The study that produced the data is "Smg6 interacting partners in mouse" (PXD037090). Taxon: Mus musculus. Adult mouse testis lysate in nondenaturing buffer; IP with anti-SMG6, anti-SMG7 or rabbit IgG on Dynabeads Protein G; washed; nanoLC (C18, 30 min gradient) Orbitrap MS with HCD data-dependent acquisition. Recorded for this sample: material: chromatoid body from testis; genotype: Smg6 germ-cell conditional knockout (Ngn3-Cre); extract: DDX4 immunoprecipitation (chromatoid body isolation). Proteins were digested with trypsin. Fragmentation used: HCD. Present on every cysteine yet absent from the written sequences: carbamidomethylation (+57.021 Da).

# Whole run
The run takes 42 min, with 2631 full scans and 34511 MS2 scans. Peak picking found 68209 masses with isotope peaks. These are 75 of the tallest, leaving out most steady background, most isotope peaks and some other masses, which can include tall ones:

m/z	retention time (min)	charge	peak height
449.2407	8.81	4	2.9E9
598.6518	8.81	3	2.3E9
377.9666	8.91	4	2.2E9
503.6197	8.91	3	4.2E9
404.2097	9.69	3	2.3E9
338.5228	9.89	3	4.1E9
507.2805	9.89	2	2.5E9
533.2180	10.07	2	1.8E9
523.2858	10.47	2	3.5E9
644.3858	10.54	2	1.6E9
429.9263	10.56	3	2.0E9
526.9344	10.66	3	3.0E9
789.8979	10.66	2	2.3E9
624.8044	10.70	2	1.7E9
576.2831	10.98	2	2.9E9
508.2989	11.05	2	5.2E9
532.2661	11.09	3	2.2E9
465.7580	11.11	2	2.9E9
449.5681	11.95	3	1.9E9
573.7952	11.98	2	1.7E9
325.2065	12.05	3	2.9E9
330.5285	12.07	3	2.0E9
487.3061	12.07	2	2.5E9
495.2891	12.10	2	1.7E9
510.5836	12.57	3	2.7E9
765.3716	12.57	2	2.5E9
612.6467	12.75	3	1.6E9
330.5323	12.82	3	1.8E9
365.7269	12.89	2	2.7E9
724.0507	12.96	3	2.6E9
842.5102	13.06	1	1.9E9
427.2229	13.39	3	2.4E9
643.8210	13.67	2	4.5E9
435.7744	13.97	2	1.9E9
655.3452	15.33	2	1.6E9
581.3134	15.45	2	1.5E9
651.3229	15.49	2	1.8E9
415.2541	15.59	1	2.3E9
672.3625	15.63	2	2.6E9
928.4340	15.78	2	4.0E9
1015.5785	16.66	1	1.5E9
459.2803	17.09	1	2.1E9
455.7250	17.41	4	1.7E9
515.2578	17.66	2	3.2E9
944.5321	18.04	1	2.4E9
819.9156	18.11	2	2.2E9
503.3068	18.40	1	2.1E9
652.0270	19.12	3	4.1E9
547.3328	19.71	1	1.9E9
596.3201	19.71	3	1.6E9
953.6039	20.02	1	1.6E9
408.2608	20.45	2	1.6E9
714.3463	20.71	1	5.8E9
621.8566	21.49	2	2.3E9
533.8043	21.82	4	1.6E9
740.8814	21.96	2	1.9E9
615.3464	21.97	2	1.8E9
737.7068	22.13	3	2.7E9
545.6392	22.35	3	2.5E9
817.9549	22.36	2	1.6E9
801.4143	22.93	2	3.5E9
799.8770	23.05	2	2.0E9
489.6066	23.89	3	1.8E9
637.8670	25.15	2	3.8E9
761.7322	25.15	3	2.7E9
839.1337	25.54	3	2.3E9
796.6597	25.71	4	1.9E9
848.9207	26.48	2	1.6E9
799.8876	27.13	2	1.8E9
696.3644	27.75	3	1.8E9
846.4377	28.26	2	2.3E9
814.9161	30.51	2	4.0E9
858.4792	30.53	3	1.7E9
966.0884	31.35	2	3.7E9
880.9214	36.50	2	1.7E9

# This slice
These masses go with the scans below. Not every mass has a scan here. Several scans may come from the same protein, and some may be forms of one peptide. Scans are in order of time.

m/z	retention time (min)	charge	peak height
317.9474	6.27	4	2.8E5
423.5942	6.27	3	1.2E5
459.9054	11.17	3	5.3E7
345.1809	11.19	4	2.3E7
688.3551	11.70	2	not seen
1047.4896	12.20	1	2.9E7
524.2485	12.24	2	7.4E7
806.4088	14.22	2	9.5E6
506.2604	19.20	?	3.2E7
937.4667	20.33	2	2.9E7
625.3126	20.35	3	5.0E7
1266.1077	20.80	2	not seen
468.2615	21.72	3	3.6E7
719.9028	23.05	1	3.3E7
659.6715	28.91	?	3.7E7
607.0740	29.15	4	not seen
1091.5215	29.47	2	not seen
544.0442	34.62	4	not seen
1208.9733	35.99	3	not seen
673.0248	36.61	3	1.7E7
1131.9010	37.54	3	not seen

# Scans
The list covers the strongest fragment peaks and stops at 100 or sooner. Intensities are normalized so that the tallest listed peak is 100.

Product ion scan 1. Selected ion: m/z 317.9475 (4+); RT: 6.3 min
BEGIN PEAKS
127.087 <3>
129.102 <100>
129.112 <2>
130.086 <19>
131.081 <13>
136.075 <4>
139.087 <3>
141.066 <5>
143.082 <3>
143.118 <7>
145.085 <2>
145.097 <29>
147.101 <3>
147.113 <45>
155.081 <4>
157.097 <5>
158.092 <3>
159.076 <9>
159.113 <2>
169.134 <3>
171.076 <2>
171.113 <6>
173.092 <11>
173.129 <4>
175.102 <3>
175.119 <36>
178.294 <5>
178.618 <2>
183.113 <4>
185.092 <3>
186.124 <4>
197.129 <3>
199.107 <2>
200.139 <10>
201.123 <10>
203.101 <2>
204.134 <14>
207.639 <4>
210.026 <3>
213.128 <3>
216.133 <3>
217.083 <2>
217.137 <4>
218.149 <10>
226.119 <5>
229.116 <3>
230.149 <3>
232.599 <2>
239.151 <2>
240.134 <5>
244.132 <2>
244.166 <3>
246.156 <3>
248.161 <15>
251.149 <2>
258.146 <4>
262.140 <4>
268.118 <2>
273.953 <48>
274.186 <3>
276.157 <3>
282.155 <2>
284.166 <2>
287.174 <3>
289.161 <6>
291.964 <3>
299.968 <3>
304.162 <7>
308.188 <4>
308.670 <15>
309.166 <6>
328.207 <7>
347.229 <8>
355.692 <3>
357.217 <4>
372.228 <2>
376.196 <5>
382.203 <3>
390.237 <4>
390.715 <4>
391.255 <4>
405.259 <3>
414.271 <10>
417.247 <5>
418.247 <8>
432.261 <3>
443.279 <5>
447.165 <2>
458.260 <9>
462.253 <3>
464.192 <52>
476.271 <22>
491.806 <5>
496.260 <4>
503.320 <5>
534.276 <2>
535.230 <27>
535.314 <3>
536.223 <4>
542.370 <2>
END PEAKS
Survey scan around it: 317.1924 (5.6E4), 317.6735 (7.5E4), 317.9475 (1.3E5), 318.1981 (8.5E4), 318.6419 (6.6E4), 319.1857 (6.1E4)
Fragment assignments: y1 = 147.11; y2 = 218.15; y3^2 = 159.11; y4 = 414.27; y4^2 = 207.64; y5 = 542.37; y8^2 = 443.28; y9^2 = 491.81; y9^3 = 328.21; y10^3 = 357.22; b2 = 200.14; b3 = 287.17; y1-H2O = 129.10; y1-NH3 = 130.09; y2-NH3 = 201.12; b2-NH3 = 183.11; b7-NH3^2 = 355.69
Proposed peptides:
1. AKSPSQKKPVAK: 99%

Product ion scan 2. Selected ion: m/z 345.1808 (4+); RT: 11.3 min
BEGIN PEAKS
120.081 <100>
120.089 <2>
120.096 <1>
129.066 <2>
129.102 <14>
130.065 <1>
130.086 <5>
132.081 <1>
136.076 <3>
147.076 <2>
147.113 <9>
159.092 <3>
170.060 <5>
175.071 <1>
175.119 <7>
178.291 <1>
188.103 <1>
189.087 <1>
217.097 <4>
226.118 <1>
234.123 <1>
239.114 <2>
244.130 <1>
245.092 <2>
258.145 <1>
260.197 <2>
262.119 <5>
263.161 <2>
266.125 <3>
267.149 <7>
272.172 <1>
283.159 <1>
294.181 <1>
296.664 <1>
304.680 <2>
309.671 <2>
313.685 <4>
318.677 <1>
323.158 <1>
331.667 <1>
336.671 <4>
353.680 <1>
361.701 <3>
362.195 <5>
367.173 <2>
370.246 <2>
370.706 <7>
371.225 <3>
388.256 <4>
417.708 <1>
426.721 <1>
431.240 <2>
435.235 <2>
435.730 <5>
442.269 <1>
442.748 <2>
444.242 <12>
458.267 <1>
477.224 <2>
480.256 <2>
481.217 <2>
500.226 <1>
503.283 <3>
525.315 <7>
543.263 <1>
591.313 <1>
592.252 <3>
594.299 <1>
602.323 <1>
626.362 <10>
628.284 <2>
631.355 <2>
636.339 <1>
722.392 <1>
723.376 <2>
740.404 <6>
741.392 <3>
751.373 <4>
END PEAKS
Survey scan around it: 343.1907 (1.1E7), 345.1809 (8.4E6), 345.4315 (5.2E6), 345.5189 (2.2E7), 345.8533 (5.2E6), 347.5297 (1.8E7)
Fragment assignments: y1 = 147.11; y2 = 294.18; y3 = 431.24; y5 = 631.36; y10^2 = 602.32; b2 = 175.07; y1-H2O = 129.10; y1-NH3 = 130.09; a2 = 147.08; imm(F) = 120.08
Proposed peptides:
1. SSSEDKITVHFK: 90%

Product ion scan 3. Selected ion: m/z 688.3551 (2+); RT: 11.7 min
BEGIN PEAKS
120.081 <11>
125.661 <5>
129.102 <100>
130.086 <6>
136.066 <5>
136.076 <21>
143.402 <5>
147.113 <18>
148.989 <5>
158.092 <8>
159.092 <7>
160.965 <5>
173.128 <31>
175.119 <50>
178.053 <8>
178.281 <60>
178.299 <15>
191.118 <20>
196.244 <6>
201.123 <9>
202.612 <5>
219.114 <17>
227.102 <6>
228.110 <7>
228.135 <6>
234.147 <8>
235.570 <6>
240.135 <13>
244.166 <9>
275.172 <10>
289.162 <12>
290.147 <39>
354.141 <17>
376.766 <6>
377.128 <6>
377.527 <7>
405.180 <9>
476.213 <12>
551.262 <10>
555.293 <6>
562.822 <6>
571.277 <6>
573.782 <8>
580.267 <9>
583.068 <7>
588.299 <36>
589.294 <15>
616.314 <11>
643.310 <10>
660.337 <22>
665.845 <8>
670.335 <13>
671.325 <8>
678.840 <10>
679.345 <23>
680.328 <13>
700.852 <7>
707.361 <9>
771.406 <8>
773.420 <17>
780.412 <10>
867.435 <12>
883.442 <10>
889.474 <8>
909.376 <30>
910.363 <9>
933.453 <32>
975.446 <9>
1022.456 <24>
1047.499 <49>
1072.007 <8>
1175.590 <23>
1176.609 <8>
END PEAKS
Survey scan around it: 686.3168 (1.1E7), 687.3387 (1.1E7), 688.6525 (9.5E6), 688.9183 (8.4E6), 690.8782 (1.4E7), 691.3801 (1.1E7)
Fragment assignments: y1 = 175.12; y2 = 290.15; y3 = 405.18; y4 = 476.21; y5 = 589.29; y6 = 660.34; y7 = 773.42; y8 = 933.45; y9 = 1047.50; y10 = 1175.59; y10^2 = 588.30; b2 = 201.12; y1-NH3 = 158.09; y5-H2O = 571.28; y6-NH3 = 643.31; a2 = 173.13; parent-H2O^2 = 679.35
Proposed peptides:
1. TVKNCLALADDR: 99%

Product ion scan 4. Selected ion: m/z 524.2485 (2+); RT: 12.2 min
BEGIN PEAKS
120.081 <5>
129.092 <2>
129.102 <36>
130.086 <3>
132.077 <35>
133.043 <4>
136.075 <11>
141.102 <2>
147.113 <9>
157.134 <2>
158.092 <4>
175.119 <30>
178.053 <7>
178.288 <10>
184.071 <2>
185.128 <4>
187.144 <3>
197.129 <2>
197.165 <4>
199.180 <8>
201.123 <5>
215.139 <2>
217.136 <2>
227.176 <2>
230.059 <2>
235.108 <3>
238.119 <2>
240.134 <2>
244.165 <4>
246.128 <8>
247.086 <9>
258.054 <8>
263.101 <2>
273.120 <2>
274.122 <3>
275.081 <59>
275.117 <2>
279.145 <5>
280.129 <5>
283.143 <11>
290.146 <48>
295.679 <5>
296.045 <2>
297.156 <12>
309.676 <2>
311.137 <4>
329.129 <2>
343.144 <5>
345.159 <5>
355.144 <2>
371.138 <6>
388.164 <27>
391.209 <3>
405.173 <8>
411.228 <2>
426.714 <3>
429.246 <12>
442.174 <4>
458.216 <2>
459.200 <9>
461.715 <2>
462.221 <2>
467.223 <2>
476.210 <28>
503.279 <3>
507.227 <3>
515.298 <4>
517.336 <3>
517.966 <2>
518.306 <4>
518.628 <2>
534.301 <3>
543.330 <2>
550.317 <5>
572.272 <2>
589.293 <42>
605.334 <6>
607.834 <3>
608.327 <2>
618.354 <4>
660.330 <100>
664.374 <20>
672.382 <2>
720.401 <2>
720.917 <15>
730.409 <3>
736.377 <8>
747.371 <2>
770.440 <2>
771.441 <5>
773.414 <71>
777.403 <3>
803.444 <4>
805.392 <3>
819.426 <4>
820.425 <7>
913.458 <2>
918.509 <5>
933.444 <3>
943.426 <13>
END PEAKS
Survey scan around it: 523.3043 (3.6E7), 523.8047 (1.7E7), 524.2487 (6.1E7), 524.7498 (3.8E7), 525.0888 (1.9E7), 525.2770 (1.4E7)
Relative to scan 3, this peptide measures about 328.21 Da lighter. Recurring here: that scan's y1, y2, y3, y4, y5, y6, y7 and y8.
Fragment assignments: y1 = 175.12; y2 = 290.15; y3 = 405.17; y4 = 476.21; y5 = 589.29; y6 = 660.33; y7 = 773.41; y8 = 933.44; y8^2 = 467.22; b2 = 275.08; b3 = 388.16; b4 = 459.20; y1-NH3 = 158.09; y2-NH3 = 273.12; y5-NH3 = 572.27; y8-H2O^2 = 458.22; b2-NH3 = 258.05; b3-NH3 = 371.14; b4-NH3 = 442.17; a2 = 247.09; internal-LA-CO = 157.13; internal-LA = 185.13; internal-CL-CO = 246.13; internal-CL = 274.12; internal-CLA = 345.16; imm(C(cam)) = 133.04
Proposed peptides:
1. NCLALADDR: 99%

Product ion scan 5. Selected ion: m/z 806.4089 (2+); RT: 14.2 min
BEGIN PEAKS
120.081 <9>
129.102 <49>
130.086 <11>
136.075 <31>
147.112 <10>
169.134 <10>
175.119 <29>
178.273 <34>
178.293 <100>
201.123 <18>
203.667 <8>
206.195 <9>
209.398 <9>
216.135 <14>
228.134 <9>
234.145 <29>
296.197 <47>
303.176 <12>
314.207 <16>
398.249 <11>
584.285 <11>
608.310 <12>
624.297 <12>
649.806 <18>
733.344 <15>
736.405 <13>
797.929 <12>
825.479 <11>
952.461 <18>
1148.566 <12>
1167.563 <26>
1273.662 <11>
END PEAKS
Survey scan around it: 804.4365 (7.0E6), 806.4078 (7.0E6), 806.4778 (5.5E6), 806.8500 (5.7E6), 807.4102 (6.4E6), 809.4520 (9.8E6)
Fragment assignments: y1 = 147.11; y2 = 234.15; y6 = 608.31; y7 = 736.41; y9 = 952.46; y11 = 1167.56; y11^2 = 584.29; y12^2 = 649.81; b2 = 201.12; b3 = 314.21; b11 = 1148.57; b14^2 = 733.34; y1-H2O = 129.10; y1-NH3 = 130.09; y2-H2O = 216.14; b3-H2O = 296.20
Proposed peptides:
1. LSLMSQTDKGSMVSK: 99%

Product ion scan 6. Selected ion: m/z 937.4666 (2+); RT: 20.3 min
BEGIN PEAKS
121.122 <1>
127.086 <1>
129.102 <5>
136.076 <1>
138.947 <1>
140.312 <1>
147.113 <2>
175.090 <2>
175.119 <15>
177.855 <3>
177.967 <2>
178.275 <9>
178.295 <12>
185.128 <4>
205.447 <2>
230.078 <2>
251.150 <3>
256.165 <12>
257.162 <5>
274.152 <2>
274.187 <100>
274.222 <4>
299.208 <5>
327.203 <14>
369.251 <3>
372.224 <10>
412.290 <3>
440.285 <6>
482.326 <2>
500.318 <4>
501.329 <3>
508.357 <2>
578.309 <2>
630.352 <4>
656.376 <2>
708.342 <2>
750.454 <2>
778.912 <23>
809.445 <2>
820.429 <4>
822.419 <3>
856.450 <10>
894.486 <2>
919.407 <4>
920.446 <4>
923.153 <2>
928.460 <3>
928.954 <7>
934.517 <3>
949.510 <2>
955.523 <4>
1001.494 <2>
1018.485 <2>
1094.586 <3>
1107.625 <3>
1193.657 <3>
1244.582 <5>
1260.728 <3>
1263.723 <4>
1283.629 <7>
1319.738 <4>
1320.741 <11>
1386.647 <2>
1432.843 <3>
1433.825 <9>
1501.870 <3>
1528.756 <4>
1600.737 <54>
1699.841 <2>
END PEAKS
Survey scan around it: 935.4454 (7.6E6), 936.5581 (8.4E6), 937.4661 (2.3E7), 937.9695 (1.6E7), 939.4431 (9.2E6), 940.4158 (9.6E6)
Fragment assignments: y1 = 175.12; y2 = 274.19; y6 = 630.35; y8 = 856.45; y9 = 955.52; y12^2 = 656.38; y14^2 = 778.91; b8 = 919.41; b9 = 1018.49; b11 = 1244.58; b15 = 1600.74; b16 = 1699.84; y2-NH3 = 257.16; y10-NH3 = 1094.59; y11-NH3 = 1193.66; a2 = 175.09; parent-H2O^2 = 928.46; parent-NH3^2 = 928.95; internal-DN = 230.08
Proposed peptides:
1. AMDNMTVRVPEAVADVR: 90%

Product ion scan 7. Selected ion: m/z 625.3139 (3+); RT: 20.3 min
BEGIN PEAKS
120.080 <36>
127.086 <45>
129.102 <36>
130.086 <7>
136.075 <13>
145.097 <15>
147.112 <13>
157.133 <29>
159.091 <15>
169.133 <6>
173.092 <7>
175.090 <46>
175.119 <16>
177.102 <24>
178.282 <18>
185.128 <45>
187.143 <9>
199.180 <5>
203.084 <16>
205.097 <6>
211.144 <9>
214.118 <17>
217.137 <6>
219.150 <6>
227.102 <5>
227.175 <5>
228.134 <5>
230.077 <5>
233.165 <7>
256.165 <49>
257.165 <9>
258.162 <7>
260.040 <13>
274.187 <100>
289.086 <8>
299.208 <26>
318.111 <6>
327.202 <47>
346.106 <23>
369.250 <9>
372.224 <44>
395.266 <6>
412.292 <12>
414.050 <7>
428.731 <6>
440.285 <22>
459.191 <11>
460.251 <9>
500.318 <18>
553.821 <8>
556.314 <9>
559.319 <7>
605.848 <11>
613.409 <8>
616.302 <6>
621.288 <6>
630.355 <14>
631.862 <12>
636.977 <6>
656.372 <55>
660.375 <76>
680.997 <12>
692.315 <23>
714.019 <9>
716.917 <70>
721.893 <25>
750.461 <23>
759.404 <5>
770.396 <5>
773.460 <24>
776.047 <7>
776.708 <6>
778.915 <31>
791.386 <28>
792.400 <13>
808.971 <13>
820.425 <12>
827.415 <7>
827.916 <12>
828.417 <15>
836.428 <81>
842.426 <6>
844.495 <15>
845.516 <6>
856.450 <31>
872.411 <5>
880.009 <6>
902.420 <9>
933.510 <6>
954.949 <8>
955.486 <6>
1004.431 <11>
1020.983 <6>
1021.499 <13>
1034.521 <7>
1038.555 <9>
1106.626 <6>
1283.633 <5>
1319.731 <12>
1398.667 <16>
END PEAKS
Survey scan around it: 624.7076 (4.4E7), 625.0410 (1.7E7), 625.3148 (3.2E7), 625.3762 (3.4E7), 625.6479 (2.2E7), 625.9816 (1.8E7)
Same neutral mass as scan 6, at another charge and at about the same time. Recurring here: that scan's y1, y2, y6, y8, y12^2 and y14^2.
Fragment assignments: y1 = 175.12; y2 = 274.19; y4 = 460.25; y5 = 559.32; y6 = 630.36; y7 = 759.40; y8 = 856.45; y8^2 = 428.73; y10^2 = 556.31; y11^2 = 605.85; y12^2 = 656.37; y13^2 = 721.89; y14^2 = 778.92; y15^2 = 836.43; b2 = 203.08; b3 = 318.11; y14-NH3^2 = 770.40; y15-H2O^2 = 827.42; y15-NH3^2 = 827.92; a2 = 175.09; y15-NH3^2 M+1 = 828.42
Proposed peptides:
1. AMDNMTVRVPEAVADVR: 99%

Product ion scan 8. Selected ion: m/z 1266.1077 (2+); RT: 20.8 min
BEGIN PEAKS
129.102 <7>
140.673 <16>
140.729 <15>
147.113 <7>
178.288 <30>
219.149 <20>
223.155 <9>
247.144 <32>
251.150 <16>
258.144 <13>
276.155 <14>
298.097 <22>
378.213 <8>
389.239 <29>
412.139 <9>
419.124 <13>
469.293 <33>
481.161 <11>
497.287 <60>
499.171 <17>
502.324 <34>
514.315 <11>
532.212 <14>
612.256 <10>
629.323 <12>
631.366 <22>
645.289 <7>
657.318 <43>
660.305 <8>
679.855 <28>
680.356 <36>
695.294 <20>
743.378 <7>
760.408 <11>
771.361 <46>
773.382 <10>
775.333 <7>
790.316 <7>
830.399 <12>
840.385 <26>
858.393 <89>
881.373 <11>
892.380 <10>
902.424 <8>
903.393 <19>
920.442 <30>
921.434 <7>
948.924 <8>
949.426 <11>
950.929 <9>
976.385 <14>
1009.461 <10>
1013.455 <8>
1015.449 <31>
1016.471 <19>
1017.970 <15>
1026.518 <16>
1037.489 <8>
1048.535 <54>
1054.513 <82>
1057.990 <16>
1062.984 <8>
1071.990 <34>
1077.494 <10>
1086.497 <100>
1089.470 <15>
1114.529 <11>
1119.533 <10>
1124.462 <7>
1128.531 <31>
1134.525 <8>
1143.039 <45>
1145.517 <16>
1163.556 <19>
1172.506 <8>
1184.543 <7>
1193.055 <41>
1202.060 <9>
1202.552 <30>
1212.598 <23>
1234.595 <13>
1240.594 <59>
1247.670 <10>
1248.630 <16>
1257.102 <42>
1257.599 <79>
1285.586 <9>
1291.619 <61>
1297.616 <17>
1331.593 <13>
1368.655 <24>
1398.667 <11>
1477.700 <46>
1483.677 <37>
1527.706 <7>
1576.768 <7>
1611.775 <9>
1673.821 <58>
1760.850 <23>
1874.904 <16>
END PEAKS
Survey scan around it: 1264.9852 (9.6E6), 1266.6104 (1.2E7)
Fragment assignments: y1 = 147.11; y2 = 276.16; y3 = 389.24; y4 = 502.32; y5 = 631.37; y6 = 760.41; y7 = 920.44; y8 = 1048.54; y9 = 1163.56; y10 = 1234.60; y11 = 1291.62; y12 = 1477.70; y13 = 1576.77; y14 = 1673.82; y15 = 1760.85; y16 = 1874.90; y17^2 = 1017.97; y18^2 = 1086.50; y19^2 = 1143.04; b2 = 247.14; b4 = 497.29; b5 = 657.32; b6 = 771.36; b7 = 858.39; b9 = 1054.51; b10 = 1240.59; b11 = 1297.62; b12 = 1368.66; b13 = 1483.68; b14 = 1611.78; b16^2 = 950.93; b17^2 = 1015.45; b18^2 = 1071.99; b19^2 = 1128.53; b20^2 = 1193.06; y1-H2O = 129.10; y2-H2O = 258.14; y6-NH3 = 743.38; y7-H2O = 902.42; y17-NH3^2 = 1009.46; y18-H2O^2 = 1077.49; y19-NH3^2 = 1134.53; b7-H2O = 840.39; b9-NH3 = 1037.49; b18-H2O^2 = 1062.98; b19-H2O^2 = 1119.53; b20-NH3^2 = 1184.54; a2 = 219.15; a4 = 469.29; a5 = 629.32; a7 = 830.40; a9 = 1026.52; a10 = 1212.60; parent-H2O^2 = 1257.10; parent-NH3^2 = 1257.60; internal-IH-CO = 223.16; internal-IH = 251.15; internal-HC = 298.10; internal-HCN = 412.14; internal-CEE = 419.12; internal-HCNS = 499.17
Proposed peptides:
1. FVIHCNSPVWGADKCEELLEK: 99%

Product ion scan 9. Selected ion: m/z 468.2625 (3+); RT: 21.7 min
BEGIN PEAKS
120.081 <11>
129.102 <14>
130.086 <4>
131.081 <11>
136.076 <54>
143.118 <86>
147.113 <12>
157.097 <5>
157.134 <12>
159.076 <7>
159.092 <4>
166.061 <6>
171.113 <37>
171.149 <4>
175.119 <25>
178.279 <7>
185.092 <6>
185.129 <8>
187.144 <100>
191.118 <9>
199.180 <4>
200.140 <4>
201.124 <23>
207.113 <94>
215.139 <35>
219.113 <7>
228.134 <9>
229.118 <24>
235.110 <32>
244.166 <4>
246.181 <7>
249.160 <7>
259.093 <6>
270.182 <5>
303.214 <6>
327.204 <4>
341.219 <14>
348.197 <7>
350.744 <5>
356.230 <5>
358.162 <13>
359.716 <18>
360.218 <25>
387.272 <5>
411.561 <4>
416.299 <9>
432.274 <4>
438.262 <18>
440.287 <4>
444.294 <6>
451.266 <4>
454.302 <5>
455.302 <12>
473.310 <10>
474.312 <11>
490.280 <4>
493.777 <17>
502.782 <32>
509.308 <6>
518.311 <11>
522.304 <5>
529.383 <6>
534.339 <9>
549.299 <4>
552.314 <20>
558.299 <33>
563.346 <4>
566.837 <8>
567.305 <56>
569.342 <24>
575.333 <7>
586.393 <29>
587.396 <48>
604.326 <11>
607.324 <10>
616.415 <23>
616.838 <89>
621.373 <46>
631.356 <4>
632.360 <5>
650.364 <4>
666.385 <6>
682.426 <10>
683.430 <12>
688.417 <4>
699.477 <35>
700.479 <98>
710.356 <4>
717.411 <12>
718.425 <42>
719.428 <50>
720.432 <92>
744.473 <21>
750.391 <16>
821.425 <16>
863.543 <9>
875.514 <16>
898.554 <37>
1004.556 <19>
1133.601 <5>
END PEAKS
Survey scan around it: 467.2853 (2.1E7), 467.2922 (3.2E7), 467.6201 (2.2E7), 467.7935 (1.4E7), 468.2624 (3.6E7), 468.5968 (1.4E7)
Fragment assignments: y1 = 175.12; y2 = 303.21; y3 = 416.30; y4 = 529.38; y5 = 616.42; y6 = 744.47; y7 = 875.51; y7^2 = 438.26; y8 = 1004.56; y8^2 = 502.78; y9 = 1133.60; y9^2 = 567.31; y10^2 = 616.84; y10^3 = 411.56; b2 = 171.11; b3 = 270.18; y3-NH3^2 = 200.14; y8-H2O^2 = 493.78; y9-H2O^2 = 558.30; a2 = 143.12; internal-VEE = 358.16
Proposed peptides:
1. AVVEEMQSLLKR: 99%

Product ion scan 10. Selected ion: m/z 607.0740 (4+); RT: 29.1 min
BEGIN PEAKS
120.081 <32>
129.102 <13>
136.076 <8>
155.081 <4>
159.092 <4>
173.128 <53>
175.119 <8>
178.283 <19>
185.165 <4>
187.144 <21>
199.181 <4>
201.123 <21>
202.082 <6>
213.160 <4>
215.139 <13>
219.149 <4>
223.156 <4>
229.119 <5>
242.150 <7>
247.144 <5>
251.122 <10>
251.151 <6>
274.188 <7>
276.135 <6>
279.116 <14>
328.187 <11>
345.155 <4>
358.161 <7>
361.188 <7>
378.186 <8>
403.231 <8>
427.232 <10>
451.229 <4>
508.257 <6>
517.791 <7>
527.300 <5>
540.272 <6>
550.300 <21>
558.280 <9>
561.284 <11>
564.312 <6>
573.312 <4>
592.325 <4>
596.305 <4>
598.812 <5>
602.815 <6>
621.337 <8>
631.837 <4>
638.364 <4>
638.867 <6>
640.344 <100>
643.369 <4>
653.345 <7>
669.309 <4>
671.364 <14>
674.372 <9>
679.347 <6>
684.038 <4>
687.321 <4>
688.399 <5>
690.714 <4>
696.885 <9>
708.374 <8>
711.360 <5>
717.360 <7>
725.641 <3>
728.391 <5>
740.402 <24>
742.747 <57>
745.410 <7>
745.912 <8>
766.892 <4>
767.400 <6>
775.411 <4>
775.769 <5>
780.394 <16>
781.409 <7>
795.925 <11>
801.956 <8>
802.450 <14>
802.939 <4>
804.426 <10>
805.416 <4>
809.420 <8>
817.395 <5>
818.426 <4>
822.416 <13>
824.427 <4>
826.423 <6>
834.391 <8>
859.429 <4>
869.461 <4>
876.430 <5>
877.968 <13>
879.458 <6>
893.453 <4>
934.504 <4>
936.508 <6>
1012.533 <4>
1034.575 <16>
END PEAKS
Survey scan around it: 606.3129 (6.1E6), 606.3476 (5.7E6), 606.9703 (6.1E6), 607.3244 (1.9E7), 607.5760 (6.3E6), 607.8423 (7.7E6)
Fragment assignments: y1 = 175.12; y2 = 274.19; y3 = 403.23; y9^2 = 527.30; y11^2 = 640.34; y11^3 = 427.23; y12^2 = 696.89; y13^2 = 740.40; y14^2 = 804.43; y15^2 = 877.97; y16^2 = 934.50; b2 = 201.12; b5 = 558.28; b6 = 671.36; b7 = 818.43; y11-NH3^2 = 631.84; y14-NH3^2 = 795.93; y15-NH3^2 = 869.46; b5-H2O = 540.27; a2 = 173.13; a6 = 643.37; parent-NH3^4 = 602.82; internal-LED = 358.16; imm(F) = 120.08
Proposed peptides:
1. SLEDLIFQSLPENASHKLEVR: 99%
Likely also present: HIYFITGETKDQVANSAFVER (4+), giving b2 = 251.15; y4 = 550.30; b4 = 561.28; y5 = 621.34; b5 = 674.37; y6 = 708.37; b6 = 775.41; y7 = 822.42; y8 = 893.45

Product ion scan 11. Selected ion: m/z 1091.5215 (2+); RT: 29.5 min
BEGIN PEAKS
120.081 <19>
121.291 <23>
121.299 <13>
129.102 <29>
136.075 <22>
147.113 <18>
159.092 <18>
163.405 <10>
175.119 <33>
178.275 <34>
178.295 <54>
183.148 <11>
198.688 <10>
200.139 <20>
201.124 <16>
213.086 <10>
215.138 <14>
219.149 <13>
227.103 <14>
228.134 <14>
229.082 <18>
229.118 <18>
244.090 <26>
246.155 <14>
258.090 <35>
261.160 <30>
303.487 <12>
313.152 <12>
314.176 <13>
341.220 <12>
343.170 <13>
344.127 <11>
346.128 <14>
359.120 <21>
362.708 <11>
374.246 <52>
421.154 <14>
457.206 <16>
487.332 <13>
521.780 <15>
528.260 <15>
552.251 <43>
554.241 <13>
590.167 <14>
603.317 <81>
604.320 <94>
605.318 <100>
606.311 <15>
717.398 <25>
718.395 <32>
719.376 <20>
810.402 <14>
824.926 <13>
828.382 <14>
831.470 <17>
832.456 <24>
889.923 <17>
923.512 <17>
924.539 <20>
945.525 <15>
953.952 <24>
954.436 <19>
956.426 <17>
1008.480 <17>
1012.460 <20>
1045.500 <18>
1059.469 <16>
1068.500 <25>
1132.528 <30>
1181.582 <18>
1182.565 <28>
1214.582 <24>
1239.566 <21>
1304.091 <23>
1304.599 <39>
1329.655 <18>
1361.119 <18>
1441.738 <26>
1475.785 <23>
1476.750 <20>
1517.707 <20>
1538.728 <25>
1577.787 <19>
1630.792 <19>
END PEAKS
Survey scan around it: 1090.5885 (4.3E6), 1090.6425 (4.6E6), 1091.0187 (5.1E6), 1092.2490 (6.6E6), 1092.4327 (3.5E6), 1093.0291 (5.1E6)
Fragment assignments: none
Proposed peptides: not identified

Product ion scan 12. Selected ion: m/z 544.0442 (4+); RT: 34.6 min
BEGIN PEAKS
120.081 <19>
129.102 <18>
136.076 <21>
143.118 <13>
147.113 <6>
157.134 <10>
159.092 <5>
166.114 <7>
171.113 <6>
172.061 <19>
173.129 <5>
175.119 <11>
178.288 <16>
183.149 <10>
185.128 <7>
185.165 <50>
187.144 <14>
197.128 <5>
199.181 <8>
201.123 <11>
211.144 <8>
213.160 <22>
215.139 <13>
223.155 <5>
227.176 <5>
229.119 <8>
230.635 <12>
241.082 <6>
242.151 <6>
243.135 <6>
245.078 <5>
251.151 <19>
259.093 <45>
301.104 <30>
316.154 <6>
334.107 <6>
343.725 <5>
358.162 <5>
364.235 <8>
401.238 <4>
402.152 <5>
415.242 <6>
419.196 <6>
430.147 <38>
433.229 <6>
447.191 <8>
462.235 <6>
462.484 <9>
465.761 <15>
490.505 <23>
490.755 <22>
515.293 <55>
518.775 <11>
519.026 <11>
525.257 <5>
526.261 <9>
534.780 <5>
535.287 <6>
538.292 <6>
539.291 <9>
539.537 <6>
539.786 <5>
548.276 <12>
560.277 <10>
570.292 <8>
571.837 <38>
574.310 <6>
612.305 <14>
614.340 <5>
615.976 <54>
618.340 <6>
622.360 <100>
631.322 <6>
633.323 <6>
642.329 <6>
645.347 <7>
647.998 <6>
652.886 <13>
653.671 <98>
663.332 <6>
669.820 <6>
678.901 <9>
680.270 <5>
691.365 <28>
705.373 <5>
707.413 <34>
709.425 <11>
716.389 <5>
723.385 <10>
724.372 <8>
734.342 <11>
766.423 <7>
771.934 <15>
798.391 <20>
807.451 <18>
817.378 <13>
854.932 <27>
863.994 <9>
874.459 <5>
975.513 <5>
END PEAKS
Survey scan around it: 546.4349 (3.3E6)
Fragment assignments: y1 = 175.12; y2^2 = 166.11; y5^2 = 343.73; y6^2 = 401.24; y7^2 = 465.76; y8^2 = 515.29; y9^2 = 571.84; y10^2 = 622.36; y10^3 = 415.24; y11^2 = 678.90; y12^2 = 707.41; y13^2 = 771.93; y14^2 = 807.45; y15^2 = 863.99; b3 = 334.11; b4 = 447.19; b5 = 560.28; b8 = 817.38; a4 = 419.20; parent-NH3^4 = 539.79; internal-EDI = 358.16
Proposed peptides:
1. MSDILAEGITIVEDINKRR: 90%

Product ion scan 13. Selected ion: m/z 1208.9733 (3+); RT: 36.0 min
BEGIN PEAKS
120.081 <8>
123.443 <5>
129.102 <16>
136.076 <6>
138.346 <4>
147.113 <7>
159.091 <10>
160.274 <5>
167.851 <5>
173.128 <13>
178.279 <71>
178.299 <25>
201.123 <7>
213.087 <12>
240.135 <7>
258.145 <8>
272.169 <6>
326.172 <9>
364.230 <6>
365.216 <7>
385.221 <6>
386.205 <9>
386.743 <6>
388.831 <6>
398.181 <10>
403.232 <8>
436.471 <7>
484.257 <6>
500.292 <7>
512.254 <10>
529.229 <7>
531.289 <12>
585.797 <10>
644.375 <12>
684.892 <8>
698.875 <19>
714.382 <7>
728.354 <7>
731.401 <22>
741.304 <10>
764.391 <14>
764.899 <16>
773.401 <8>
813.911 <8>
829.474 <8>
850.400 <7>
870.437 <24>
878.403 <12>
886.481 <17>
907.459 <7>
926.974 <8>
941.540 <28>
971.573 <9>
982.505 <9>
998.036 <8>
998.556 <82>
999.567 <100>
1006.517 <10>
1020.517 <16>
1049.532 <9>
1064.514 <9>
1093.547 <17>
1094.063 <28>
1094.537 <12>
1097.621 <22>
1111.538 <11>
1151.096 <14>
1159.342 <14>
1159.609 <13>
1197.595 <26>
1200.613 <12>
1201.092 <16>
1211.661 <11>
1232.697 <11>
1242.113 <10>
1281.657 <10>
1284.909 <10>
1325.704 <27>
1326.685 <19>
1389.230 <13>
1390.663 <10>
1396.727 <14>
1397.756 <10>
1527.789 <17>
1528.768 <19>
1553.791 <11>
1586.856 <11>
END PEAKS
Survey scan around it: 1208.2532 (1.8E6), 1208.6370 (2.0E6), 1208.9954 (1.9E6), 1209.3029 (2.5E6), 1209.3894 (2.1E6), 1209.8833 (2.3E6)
Fragment assignments: y1 = 147.11; y3 = 403.23; y4 = 531.29; y5 = 644.38; y6 = 731.40; y8 = 941.54; y9 = 998.56; y10 = 1097.62; y11 = 1211.66; y12 = 1325.70; b3 = 364.23; b7 = 829.47; b8 = 886.48; b9 = 999.57; b9^2 = 500.29; b12 = 1396.73; b12^2 = 698.88; b13 = 1527.79; b13^2 = 764.39; b15^2 = 870.44; b16^2 = 926.97; b18^2 = 1093.55; y1-H2O = 129.10; y2-NH3 = 258.15; y3-NH3 = 386.21; y6-NH3 = 714.38; y24-H2O^2 = 1389.23; a9 = 971.57; internal-IS-CO = 173.13; internal-IS = 201.12; internal-PD = 213.09; internal-PDL = 326.17; internal-PWN = 398.18; imm(F) = 120.08; imm(W) = 159.09; b13^2 M+1 = 764.90
Proposed peptides:
1. IIHSQHLGLPWNMPDLWFLNNVGPISLQQQK with an M+1 precursor: 95%
2. IIHSQHLGLPWNMPDLWFLN(+0.98)NVGPISLQQQK: 5%

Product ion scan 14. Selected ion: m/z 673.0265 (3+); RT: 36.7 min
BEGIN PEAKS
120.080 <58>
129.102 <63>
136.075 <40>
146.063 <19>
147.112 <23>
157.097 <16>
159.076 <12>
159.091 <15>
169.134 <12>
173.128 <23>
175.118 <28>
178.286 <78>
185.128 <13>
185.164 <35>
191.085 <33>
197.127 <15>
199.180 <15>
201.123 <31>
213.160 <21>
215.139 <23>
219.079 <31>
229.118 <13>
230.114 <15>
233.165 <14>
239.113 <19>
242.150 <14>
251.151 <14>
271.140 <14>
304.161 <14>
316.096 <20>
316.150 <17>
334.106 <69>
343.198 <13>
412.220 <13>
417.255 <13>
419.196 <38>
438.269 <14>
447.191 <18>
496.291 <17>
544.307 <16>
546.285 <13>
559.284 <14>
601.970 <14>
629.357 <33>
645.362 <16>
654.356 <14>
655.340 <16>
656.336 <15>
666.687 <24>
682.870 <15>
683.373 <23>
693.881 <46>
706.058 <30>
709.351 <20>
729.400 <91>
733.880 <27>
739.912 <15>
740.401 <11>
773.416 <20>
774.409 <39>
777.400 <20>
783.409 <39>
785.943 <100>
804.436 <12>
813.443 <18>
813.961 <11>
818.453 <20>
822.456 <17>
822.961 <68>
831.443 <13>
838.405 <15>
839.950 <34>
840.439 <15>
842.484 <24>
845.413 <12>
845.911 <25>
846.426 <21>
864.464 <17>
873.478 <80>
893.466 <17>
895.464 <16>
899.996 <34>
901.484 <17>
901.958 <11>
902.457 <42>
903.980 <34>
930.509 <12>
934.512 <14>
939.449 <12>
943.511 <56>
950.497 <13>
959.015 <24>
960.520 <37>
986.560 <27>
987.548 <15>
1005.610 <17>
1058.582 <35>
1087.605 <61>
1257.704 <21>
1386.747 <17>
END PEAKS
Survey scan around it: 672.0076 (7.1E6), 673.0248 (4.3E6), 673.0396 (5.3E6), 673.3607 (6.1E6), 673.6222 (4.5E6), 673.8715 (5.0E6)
Relative to scan 12, the neutral mass is about 156.09 Da lighter. Shared peaks include scan 12's b3, b4 and y1. Shifted by that mass, divided by the ion's charge: scan 12's y10^2 to 544.31 (y9^2 here), y12^2 to 629.36 (y11^2 here), y13^2 to 693.88 (y12^2 here), y14^2 to 729.40 (y13^2 here), y15^2 to 785.94 (y14^2 here).
Fragment assignments: y1 = 175.12; y3 = 417.26; y5 = 645.36; y6 = 774.41; y7 = 873.48; y8 = 986.56; y9 = 1087.61; y9^2 = 544.31; y11 = 1257.70; y11^2 = 629.36; y12 = 1386.75; y12^2 = 693.88; y13^2 = 729.40; y14^2 = 785.94; y15^2 = 842.48; y16^2 = 900.00; y17^2 = 943.51; b2 = 219.08; b3 = 334.11; b4 = 447.19; y17-H2O^2 = 934.51; b3-H2O = 316.10; a2 = 191.09; a4 = 419.20; internal-SDI = 316.15
Proposed peptides:
1. MSDILAEGITIVEDINKR: 99%

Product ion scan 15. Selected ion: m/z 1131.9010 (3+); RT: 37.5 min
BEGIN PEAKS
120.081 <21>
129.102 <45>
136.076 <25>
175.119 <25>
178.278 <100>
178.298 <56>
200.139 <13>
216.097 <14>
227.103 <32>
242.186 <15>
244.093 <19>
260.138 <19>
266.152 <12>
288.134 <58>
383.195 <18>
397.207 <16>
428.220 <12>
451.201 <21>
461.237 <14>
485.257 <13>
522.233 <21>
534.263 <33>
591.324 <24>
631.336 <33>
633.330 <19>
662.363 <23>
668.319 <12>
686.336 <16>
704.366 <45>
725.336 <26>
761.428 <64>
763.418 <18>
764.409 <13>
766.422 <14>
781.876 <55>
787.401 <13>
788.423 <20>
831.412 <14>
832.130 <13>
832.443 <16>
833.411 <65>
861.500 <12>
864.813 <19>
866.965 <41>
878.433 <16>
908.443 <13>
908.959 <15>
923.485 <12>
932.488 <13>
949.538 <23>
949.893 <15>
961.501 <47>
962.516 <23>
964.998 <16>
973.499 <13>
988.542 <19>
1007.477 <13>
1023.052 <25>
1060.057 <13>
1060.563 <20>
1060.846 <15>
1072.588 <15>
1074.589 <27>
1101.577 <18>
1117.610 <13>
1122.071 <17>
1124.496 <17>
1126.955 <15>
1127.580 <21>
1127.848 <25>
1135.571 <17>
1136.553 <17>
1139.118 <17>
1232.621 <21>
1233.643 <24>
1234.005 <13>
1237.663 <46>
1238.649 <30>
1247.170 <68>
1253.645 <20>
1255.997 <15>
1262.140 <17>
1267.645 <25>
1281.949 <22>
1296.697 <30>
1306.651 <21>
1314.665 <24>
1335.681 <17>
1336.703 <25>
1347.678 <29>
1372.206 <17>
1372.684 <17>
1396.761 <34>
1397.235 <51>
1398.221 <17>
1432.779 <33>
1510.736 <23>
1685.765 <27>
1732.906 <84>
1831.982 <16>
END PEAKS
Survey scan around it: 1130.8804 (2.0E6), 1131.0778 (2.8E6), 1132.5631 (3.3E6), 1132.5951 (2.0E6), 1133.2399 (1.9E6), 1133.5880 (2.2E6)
Fragment assignments: none
Proposed peptides: no reliable match

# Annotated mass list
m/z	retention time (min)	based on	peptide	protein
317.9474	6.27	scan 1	AKSPSQKKPVAK	Macroh2a1
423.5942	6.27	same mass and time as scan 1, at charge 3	AKSPSQKKPVAK	Macroh2a1
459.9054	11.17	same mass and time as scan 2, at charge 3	SSSEDKITVHFK	Fdx1
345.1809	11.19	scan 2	SSSEDKITVHFK	Fdx1
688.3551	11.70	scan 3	TVKNCLALADDR	Macroh2a1
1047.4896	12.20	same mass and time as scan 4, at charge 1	NCLALADDR	Macroh2a1
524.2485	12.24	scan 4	NCLALADDR	Macroh2a1
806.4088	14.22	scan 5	LSLMSQTDKGSMVSK	Drc1
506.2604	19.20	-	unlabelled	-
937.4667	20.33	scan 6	AMDNMTVRVPEAVADVR	Fdx1
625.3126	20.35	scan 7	AMDNMTVRVPEAVADVR	Fdx1
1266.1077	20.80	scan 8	FVIHCNSPVWGADKCEELLEK	Macroh2a1
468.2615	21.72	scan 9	AVVEEMQSLLKR	Tbl2
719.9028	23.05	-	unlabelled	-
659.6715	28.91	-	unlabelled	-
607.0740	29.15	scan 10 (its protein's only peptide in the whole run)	SLEDLIFQSLPENASHKLEVR	Ate1 (rests on one peptide)
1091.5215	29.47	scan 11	unlabelled	-
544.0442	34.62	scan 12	MSDILAEGITIVEDINKRR	Stxbp2
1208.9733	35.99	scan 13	IIHSQHLGLPWNMPDLWFLNNVGPISLQQQK with an M+1 precursor	Drc1
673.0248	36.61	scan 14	MSDILAEGITIVEDINKR	Stxbp2
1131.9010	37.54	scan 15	unlabelled	-

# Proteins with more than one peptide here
- Scans 1, 3, 4 and 8: 4 peptides of Core histone macro-H2A.1 (Macroh2a1, Q9QZQ8). These scans cover residues 136-147 and 269-301 of its 369 residues.
- Scans 2, 6 and 7: 2 peptides of Adrenodoxin, mitochondrial (Fdx1, P46656). These scans cover residues 65-76 and 163-179 of its 188 residues.
- Scans 5 and 13: 2 peptides of Dynein regulatory complex protein 1 (Drc1, Q3USS3). These scans cover residues 422-452 and 583-597 of its 753 residues.
- Scans 12 and 14: 2 peptides of Syntaxin-binding protein 2 (Stxbp2, Q64324). These scans cover residues 47-65 of its 593 residues.